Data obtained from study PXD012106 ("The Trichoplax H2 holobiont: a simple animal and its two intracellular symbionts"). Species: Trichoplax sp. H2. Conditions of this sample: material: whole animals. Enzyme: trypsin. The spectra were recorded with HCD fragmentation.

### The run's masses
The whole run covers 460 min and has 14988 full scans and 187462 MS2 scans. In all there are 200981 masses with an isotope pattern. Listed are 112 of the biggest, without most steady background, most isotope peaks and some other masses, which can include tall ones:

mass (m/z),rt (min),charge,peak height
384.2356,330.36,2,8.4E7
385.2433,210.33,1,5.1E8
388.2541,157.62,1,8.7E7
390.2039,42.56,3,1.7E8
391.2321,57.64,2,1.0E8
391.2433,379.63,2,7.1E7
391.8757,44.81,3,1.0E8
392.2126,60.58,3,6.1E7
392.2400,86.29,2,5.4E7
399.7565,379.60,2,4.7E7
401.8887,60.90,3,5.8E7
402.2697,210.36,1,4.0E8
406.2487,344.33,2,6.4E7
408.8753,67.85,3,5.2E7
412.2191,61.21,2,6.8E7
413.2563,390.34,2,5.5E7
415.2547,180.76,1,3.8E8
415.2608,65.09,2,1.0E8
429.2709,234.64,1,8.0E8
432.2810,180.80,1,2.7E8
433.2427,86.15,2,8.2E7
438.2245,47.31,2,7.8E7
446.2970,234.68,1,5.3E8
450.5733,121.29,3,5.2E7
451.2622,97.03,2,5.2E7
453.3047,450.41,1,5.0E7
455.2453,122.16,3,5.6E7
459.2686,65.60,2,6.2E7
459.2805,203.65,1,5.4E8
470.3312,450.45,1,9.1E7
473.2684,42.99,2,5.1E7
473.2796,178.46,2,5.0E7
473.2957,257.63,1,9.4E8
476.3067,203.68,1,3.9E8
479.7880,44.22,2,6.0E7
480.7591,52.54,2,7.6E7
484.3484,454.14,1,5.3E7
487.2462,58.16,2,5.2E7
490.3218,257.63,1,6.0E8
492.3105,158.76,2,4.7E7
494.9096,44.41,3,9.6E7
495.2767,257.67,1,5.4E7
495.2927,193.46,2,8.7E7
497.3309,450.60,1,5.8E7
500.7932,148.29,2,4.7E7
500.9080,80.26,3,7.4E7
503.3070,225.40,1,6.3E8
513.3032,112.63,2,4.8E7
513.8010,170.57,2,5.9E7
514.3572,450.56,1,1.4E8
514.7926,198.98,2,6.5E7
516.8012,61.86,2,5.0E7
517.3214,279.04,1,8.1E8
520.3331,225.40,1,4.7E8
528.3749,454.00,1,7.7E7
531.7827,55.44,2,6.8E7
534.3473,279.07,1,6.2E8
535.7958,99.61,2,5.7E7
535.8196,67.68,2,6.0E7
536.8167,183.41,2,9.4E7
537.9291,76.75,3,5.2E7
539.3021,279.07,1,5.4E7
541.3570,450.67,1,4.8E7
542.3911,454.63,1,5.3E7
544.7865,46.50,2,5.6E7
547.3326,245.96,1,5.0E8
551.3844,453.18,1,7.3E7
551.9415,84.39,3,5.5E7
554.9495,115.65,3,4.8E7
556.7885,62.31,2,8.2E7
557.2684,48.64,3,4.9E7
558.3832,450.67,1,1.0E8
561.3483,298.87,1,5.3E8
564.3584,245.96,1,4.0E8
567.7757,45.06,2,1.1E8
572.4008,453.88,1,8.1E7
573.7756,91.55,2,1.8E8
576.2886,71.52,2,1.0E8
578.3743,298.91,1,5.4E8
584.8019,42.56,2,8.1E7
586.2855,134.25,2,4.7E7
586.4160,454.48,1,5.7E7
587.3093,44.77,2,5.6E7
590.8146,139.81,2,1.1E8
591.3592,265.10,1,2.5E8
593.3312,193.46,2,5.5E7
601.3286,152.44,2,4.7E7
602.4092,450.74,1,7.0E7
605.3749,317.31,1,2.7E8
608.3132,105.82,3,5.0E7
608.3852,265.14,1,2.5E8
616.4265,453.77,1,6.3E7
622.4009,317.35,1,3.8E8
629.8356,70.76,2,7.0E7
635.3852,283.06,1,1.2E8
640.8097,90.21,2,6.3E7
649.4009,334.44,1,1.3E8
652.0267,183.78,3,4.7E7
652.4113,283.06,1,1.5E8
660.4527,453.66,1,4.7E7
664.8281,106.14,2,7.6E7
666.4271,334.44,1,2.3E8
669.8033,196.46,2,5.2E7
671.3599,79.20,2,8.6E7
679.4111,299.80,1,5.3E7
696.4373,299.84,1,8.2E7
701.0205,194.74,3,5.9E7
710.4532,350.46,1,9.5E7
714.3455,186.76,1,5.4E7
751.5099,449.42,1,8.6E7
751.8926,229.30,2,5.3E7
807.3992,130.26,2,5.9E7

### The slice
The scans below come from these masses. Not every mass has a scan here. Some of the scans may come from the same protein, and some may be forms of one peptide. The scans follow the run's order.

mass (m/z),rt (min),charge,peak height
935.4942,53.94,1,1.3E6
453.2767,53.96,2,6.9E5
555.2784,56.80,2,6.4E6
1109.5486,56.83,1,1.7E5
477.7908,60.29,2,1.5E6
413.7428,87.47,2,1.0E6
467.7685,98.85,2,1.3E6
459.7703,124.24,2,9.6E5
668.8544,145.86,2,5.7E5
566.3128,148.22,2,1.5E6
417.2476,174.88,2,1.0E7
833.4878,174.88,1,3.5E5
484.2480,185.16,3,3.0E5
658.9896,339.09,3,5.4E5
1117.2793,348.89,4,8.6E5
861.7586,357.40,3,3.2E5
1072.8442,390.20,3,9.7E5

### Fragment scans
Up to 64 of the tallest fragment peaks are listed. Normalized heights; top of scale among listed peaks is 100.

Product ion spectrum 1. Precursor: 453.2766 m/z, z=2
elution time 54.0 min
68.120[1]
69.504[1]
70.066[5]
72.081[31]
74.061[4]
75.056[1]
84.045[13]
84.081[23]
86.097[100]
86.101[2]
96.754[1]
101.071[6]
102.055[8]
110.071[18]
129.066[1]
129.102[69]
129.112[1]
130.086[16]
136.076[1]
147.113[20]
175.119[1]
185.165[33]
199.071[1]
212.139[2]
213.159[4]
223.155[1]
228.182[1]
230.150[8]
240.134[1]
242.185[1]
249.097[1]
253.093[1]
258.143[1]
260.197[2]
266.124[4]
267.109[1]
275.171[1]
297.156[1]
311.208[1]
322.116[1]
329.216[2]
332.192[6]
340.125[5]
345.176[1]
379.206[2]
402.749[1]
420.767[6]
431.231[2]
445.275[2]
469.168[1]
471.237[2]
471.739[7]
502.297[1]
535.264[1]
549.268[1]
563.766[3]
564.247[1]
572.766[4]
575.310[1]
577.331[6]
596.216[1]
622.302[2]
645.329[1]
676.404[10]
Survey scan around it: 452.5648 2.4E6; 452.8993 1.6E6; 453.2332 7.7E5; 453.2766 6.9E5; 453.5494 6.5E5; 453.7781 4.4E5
Identified fragments: 70.066 (Imm-P) | 72.081 (Imm-V) | 74.061 (a1) | 84.081 (Imm-K-NH3) | 86.097 (Imm-L/I) | 129.102 (y1-H2O) | 130.086 (y1-NH3) | 136.076 (Imm-Y) | 147.113 (y1) | 212.139 (b2-H2O) | 230.150 (b2) | 242.185 (y2-H2O) | 260.197 (y2) | 311.208 (b3-H2O) | 329.216 (b3) | 402.749 (y7++) | 431.231 (int(GPYL)) | 577.331 (y5) | 676.404 (y6)
Peptide call: TKVGPYLK
Estimated probability: 70%
Also possible: anything else - 30%
Protein: Xaa-Pro aminopeptidase 1 (TRIADDRAFT_64367, B3SBN7, Trichoplax adhaerens), if the peptide is right

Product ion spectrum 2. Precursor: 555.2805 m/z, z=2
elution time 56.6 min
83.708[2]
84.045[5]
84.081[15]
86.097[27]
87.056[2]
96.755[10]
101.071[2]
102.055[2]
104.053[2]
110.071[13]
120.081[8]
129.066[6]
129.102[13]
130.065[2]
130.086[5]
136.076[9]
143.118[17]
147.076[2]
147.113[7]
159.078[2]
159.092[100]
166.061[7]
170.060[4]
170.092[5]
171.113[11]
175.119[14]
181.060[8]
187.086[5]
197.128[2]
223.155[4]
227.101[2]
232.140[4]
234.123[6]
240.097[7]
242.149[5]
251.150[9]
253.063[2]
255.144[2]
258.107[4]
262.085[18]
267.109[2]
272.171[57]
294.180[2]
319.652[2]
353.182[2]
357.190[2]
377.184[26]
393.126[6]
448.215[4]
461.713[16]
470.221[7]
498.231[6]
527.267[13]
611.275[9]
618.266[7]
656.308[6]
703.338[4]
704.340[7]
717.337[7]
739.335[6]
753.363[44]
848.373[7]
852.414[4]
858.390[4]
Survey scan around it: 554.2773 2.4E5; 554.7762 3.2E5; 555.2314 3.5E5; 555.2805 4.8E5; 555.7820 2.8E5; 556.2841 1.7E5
Identified fragments: 84.045 (Imm-E-H2O) | 102.055 (Imm-E) | 110.071 (Imm-H) | 143.118 (a2) | 159.092 (Imm-W) | 171.113 (b2) | 175.119 (y1) | 227.101 (int(PE)) | 232.140 (y2) | 319.652 (y6-H2O++) | 357.190 (b3) | 377.184 (y7++) | 461.713 (y8-NH3++) | 470.221 (y8++) | 527.267 (y5) | 656.308 (y6) | 753.363 (y7)
Peptide call: AVWPEGTHGR
Estimated probability: 99%
Protein: Xaa-Pro aminopeptidase 1 (TRIADDRAFT_64367, B3SBN7, Trichoplax adhaerens)

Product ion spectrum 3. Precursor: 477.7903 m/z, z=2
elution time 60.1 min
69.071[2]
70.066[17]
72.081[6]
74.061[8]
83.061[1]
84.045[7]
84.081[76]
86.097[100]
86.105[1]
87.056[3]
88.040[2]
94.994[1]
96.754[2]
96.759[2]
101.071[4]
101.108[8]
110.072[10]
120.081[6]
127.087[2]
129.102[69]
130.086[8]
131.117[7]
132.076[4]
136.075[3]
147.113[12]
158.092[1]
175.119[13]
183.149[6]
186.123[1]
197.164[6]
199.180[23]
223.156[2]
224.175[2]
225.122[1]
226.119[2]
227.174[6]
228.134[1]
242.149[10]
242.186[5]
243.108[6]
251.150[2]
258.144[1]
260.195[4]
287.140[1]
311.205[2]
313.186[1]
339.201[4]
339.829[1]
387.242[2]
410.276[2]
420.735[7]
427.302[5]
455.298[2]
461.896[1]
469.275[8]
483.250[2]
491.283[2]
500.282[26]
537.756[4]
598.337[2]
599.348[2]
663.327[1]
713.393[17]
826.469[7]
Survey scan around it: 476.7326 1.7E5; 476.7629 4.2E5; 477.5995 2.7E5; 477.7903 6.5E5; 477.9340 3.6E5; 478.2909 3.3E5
Identified fragments: 70.066 (Imm-P) | 72.081 (Imm-V) | 84.045 (Imm-E-H2O) | 84.081 (Imm-K-NH3) | 86.097 (Imm-L/I) | 87.056 (Imm-N) | 101.108 (a1) | 158.092 (y1-NH3) | 175.119 (y1) | 224.175 (b2-H2O) | 242.186 (b2) | 339.201 (b3-NH3) | 427.302 (a4) | 455.298 (b4) | 469.275 (prec-NH3++) | 483.250 (y4-NH3) | 500.282 (y4) | 599.348 (y5) | 713.393 (y6) | 826.469 (y7)
Peptide call: KLNVPVER
Estimated probability: 99%
Protein: Transporter (TRIADDRAFT_27813, B3S1L0, Trichoplax adhaerens)

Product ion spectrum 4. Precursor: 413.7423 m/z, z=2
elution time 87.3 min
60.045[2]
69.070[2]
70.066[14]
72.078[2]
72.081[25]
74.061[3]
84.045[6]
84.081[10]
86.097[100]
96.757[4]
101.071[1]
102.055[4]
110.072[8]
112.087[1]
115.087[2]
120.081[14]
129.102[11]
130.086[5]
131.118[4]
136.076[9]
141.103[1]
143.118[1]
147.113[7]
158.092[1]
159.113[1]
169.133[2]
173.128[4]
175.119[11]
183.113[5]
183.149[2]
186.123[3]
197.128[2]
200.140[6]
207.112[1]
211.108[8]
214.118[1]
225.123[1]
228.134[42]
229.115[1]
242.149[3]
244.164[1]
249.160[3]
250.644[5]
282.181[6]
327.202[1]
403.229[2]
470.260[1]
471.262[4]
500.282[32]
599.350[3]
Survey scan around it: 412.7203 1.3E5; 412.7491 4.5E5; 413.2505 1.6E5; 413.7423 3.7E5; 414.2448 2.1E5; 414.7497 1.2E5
Against scan 3, this peptide measures about 128.10 Da lighter. The peaks in common include scan 3's y1, y4 and y5. Shifted by that mass: scan 3's b4 to 327.202 (b3 here).
Identified fragments: 70.066 (Imm-P) | 72.081 (Imm-V) | 84.045 (Imm-E-H2O) | 86.097 (Imm-L/I) | 102.055 (Imm-E) | 112.087 (Imm-R-NH3) | 158.092 (y1-NH3) | 169.133 (int(VP-CO)) | 175.119 (y1) | 186.123 (int(NV-CO)) | 197.128 (int(VP)) | 200.140 (a2) | 211.108 (b2-NH3) | 214.118 (int(NV)) | 228.134 (b2) | 250.644 (y4++) | 327.202 (b3) | 403.229 (y3) | 500.282 (y4) | 599.350 (y5)
Peptide call: LNVPVER
Estimated probability: 95%
Protein: Transporter (TRIADDRAFT_27813, B3S1L0, Trichoplax adhaerens)

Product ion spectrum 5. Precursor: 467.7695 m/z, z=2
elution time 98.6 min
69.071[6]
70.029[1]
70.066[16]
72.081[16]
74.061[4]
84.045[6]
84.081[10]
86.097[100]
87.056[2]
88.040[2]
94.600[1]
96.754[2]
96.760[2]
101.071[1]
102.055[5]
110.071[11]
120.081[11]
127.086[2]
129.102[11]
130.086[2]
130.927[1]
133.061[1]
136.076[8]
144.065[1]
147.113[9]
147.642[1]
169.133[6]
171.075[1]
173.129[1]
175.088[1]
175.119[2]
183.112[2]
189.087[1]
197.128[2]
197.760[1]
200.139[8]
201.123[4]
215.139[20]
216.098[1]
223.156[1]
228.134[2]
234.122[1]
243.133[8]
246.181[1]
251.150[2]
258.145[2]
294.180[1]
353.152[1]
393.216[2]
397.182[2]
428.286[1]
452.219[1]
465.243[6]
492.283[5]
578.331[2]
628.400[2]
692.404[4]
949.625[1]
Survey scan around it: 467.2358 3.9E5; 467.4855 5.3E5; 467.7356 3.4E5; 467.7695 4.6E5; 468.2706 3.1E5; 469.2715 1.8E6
Identified fragments: 72.081 (Imm-V) | 74.061 (Imm-T) | 84.045 (Imm-E-H2O) | 84.081 (Imm-K-NH3) | 86.097 (Imm-L/I) | 102.055 (Imm-E) | 129.102 (y1-H2O) | 130.086 (y1-NH3) | 147.113 (y1) | 173.129 (int(TV-CO)) | 183.112 (int(TV-H2O)) | 201.123 (int(TV)) | 215.139 (a2) | 243.133 (b2) | 246.181 (y2) | 393.216 (y3) | 428.286 (y4-CH4SO) | 492.283 (y4) | 628.400 (y6-CH4SO) | 692.404 (y6)
Peptide call: LETVVM[+15.9949]VK
Estimated probability: 95%
Protein: Xaa-Pro aminopeptidase 1 (TRIADDRAFT_64367, B3SBN7, Trichoplax adhaerens)

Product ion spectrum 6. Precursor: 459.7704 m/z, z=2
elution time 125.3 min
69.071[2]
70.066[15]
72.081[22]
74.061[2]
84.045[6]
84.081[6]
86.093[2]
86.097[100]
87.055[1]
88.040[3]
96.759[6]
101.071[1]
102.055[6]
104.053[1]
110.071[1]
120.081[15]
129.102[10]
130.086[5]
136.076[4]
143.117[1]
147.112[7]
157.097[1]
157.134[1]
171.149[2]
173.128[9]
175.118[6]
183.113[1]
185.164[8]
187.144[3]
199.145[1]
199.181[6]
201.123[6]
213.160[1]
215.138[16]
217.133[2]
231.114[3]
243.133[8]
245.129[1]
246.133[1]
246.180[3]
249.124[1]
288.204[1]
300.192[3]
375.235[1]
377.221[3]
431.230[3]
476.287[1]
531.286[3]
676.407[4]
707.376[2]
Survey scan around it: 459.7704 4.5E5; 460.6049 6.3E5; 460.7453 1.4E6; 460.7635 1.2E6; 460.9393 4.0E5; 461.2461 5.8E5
Relative to scan 5, the neutral mass is about 16.00 Da lighter. The peaks in common include that scan's b2, y1 and y2. Shifted by that mass: that scan's y3 to 377.221, y4 to 476.287, y6 to 676.407.
Identified fragments: 72.081 (Imm-V) | 74.061 (Imm-T) | 84.045 (Imm-E-H2O) | 84.081 (Imm-K-NH3) | 86.097 (Imm-L/I) | 102.055 (Imm-E) | 104.053 (Imm-M) | 129.102 (y1-H2O) | 130.086 (y1-NH3) | 147.112 (y1) | 171.149 (int(VV-CO)) | 173.128 (int(TV-CO)) | 183.113 (int(TV-H2O)) | 199.145 (int(VV)) | 201.123 (int(TV)) | 215.138 (a2) | 231.114 (int(VM)) | 243.133 (b2) | 246.180 (y2) | 300.192 (int(TVV)) | 377.221 (y3) | 431.230 (int(TVVM)) | 476.287 (y4) | 676.407 (y6)
Peptide call: LETVVMVK
Estimated probability: 98%
Protein: Xaa-Pro aminopeptidase 1 (TRIADDRAFT_64367, B3SBN7, Trichoplax adhaerens)

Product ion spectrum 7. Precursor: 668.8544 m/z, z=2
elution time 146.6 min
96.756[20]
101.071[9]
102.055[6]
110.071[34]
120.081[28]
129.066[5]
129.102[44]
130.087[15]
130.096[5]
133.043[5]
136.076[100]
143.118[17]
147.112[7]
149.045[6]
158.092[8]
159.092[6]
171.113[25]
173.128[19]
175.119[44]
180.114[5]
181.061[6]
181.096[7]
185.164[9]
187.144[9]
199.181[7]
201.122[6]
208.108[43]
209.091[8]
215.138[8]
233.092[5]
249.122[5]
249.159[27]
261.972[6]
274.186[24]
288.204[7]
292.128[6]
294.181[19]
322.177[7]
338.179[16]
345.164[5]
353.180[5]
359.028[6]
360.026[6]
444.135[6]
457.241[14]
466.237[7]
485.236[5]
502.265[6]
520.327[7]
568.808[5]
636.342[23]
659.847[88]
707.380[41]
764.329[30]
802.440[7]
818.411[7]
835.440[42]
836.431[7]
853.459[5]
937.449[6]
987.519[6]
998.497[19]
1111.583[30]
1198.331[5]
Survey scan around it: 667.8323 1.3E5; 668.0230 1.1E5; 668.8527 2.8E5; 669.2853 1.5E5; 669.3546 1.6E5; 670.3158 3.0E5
Identified fragments: 101.071 (a1) | 129.066 (int(AG)) | 136.076 (Imm-Y) | 143.118 (int(GL-CO)) | 158.092 (y1-NH3) | 171.113 (int(GL)) | 175.119 (y1) | 208.108 (b2-H2O) | 209.091 (b2-NH3) | 292.128 (int(YQ)) | 322.177 (b3-NH3) | 338.179 (y2) | 466.237 (y3) | 485.236 (b4-NH3) | 502.265 (b4) | 636.342 (y5) | 659.847 (prec-H2O++) | 707.380 (y6) | 818.411 (y7-NH3) | 835.440 (y7) | 853.459 (b8-H2O) | 998.497 (y8) | 1111.583 (y9)
Peptide call: QPLYQAGLQYR
Estimated probability: 99%
Protein: Xaa-Pro aminopeptidase 1 (TRIADDRAFT_64367, B3SBN7, Trichoplax adhaerens)

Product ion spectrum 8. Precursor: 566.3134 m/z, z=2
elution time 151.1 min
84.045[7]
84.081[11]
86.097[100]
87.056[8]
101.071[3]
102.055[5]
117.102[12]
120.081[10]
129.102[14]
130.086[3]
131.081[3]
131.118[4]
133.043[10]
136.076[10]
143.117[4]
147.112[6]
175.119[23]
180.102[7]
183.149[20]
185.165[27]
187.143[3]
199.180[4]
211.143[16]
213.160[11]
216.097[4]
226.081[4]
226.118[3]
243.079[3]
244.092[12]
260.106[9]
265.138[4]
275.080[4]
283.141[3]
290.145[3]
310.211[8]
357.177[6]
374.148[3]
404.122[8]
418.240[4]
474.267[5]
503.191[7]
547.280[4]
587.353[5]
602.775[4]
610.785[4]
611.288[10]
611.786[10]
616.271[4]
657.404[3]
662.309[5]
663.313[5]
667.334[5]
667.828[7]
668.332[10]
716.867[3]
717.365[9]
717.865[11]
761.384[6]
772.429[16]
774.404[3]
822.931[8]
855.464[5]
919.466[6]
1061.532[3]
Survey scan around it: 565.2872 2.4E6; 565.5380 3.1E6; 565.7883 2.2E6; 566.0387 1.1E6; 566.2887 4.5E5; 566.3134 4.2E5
Identified fragments: 84.045 (Imm-Q-NH3) | 86.097 (Imm-L/I) | 101.071 (Imm-Q) | 175.119 (y1) | 185.165 (a2) | 213.160 (b2) | 357.177 (int(QID)) | 474.267 (y4) | 587.353 (y5) | 772.429 (y7) | 855.464 (y8-CH4SO) | 919.466 (y8)
Peptide call: VLM[+15.9949]GQIDLAR
Estimated probability: 99%
Protein: Xaa-Pro aminopeptidase 1 (TRIADDRAFT_64367, B3SBN7, Trichoplax adhaerens)
Likely co-fragmented peptide: VC[+57.0215]NEIPIVLC[+57.0215]GNKVDEKDR, 4+, precursor 565.29. Ions: 260.106 (b2) | 290.145 (y2) | 374.148 (b3) | 418.240 (y3) | 503.191 (b4) | 547.280 (y4) | 616.271 (b5) | 662.309 (y5)

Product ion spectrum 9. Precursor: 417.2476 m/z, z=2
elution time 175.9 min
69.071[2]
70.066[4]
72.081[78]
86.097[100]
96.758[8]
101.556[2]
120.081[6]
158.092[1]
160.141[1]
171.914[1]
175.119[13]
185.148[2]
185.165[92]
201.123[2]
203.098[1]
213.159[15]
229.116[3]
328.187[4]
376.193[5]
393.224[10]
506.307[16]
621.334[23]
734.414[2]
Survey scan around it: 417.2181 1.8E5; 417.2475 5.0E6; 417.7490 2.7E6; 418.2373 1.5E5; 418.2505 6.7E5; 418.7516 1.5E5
Identified fragments: 72.081 (Imm-V) | 86.097 (Imm-L/I) | 120.081 (Imm-F) | 158.092 (y1-NH3) | 175.119 (y1) | 185.165 (a2) | 201.123 (int(ID-CO)) | 213.159 (b2) | 229.116 (int(ID)) | 328.187 (b3) | 376.193 (y3-NH3) | 393.224 (y3) | 506.307 (y4) | 621.334 (y5) | 734.414 (y6)
Peptide call: VIDIFAR
Estimated probability: 99%
Protein: Xaa-Pro aminopeptidase 1 (TRIADDRAFT_64367, B3SBN7, Trichoplax adhaerens)

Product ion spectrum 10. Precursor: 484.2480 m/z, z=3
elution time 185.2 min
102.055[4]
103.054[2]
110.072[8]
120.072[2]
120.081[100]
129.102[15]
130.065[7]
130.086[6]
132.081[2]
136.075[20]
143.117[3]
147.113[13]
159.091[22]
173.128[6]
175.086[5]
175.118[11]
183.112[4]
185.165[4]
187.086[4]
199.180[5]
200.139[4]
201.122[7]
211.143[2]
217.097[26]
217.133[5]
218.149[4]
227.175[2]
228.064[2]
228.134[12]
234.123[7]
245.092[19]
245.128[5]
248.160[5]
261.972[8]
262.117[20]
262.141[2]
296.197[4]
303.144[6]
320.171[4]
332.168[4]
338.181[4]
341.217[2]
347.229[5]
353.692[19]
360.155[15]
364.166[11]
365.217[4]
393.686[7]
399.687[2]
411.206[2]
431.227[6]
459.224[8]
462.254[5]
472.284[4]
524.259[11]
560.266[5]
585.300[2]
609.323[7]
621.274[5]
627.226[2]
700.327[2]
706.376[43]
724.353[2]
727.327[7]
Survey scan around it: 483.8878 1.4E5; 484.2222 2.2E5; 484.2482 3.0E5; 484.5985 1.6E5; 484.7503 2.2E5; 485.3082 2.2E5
Identified fragments: nothing assigned
Peptide call: no confident match

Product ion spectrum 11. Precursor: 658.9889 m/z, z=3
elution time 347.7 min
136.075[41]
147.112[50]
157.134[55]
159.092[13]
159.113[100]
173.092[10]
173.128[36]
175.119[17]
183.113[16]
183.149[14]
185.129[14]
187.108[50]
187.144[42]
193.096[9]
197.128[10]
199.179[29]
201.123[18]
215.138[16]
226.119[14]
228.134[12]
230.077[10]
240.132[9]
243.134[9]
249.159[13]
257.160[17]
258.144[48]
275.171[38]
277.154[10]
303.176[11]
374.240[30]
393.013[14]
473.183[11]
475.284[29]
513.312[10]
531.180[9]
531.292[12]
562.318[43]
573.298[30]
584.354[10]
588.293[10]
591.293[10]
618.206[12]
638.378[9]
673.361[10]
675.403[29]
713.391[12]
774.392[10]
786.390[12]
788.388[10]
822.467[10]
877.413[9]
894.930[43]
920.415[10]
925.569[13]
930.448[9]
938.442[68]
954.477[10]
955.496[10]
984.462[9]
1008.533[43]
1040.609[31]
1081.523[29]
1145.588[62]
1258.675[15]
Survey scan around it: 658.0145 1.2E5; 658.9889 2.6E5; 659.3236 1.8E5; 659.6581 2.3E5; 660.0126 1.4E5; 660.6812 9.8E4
Identified fragments: nothing assigned
Peptide call: not identified

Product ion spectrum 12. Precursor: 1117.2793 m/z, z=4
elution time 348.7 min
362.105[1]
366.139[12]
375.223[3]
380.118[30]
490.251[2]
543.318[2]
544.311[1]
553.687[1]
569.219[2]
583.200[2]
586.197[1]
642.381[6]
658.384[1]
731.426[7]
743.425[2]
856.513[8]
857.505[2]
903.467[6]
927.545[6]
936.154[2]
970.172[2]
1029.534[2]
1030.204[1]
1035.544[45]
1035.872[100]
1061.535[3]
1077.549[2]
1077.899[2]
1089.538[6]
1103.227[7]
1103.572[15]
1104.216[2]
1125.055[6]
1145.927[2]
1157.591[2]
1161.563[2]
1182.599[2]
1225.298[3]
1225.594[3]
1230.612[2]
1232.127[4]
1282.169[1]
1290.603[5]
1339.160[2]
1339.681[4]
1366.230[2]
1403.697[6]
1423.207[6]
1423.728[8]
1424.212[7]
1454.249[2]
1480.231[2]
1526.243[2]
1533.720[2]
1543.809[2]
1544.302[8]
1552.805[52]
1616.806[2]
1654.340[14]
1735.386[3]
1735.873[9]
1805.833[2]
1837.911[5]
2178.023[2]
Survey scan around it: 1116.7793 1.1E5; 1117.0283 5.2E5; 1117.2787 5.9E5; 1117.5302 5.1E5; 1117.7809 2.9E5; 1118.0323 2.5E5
Identified fragments: nothing assigned
Peptide call: unknown

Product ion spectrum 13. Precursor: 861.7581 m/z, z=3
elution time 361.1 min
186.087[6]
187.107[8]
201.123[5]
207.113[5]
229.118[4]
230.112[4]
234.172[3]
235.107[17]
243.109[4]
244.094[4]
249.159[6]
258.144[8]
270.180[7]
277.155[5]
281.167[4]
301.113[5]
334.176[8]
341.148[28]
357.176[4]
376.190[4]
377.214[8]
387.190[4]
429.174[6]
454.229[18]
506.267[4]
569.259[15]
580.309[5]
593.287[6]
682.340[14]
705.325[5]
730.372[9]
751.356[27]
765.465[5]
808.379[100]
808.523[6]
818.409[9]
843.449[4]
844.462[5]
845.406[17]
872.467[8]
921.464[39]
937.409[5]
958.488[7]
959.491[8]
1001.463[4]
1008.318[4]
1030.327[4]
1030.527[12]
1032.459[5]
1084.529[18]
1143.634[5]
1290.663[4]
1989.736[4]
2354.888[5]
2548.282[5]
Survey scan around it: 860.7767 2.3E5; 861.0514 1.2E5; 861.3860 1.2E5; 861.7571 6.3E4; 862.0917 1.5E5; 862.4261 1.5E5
Identified fragments: 186.087 (int(GQ)) | 201.123 (a2) | 229.118 (b2) | 243.109 (int(GGQ)) | 244.094 (int(DQ)) | 249.159 (int(IY-CO)) | 277.155 (int(IY)) | 301.113 (int(DAGG)) | 334.176 (int(YLG)) | 341.148 (int(PDQ)) | 357.176 (int(DQI)) | 377.214 (y3) | 454.229 (int(PDQI)) | 569.259 (b5) | 593.287 (y5) | 682.340 (b6) | 751.356 (y7) | 808.379 (y8) | 845.406 (b7) | 921.464 (y9) | 958.488 (b8) | 959.491 (b8 isotope) | 1084.529 (y10)
Peptide call: LDPDQIYLLDAGGQYLGGTTDTTR
Estimated probability: 90%
Protein: Xaa-Pro aminopeptidase 1 (TRIADDRAFT_64367, B3SBN7, Trichoplax adhaerens)

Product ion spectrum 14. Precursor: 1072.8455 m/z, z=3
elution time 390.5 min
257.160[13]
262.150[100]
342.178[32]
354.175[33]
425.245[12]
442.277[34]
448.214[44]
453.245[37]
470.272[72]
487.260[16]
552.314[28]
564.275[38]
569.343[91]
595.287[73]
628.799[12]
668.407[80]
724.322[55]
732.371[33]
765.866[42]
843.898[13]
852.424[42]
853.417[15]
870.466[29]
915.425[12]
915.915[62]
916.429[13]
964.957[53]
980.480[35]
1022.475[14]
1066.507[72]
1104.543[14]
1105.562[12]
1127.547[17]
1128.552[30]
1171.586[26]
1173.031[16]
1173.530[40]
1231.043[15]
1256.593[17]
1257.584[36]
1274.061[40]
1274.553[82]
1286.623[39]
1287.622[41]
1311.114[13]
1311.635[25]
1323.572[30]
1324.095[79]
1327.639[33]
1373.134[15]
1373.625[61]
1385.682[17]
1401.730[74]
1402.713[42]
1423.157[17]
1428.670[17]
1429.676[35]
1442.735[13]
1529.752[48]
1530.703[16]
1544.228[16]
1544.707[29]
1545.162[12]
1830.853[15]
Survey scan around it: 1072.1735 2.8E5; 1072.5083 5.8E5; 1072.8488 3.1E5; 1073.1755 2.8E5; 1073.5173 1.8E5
Identified fragments: nothing assigned
Peptide call: no reliable match

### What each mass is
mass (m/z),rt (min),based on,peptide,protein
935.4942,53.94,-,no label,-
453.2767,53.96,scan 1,TKVGPYLK (uncertain),"Xaa-Pro aminopeptidase 1 (B3SBN7), if the peptide is right"
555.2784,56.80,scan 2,AVWPEGTHGR,Xaa-Pro aminopeptidase 1 (B3SBN7)
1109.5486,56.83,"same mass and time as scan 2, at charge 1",AVWPEGTHGR,Xaa-Pro aminopeptidase 1 (B3SBN7)
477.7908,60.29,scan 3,KLNVPVER,Transporter (B3S1L0)
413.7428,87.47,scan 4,LNVPVER,Transporter (B3S1L0)
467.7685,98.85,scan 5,LETVVM[+15.9949]VK,Xaa-Pro aminopeptidase 1 (B3SBN7)
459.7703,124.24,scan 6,LETVVMVK,Xaa-Pro aminopeptidase 1 (B3SBN7)
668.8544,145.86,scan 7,QPLYQAGLQYR,Xaa-Pro aminopeptidase 1 (B3SBN7)
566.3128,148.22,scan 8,VLM[+15.9949]GQIDLAR,Xaa-Pro aminopeptidase 1 (B3SBN7)
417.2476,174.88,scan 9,VIDIFAR,Xaa-Pro aminopeptidase 1 (B3SBN7)
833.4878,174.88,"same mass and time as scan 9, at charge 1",VIDIFAR,Xaa-Pro aminopeptidase 1 (B3SBN7)
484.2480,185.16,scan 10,no label,-
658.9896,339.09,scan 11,no label,-
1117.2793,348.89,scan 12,no label,-
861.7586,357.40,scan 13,LDPDQIYLLDAGGQYLGGTTDTTR,Xaa-Pro aminopeptidase 1 (B3SBN7)
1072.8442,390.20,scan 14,no label,-

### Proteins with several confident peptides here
- Scans 2, 5, 6, 7, 8, 9 and 13: 6 peptides of Xaa-Pro aminopeptidase 1 (TRIADDRAFT_64367, B3SBN7, Trichoplax adhaerens). These scans cover residues 435-458, 476-513 and 567-574 of its 690 residues. Scan 1 may belong here too.
- Scans 3 and 4: 2 peptides of Transporter (TRIADDRAFT_27813, B3S1L0, Trichoplax adhaerens). These scans cover residues 338-345 of its 557 residues.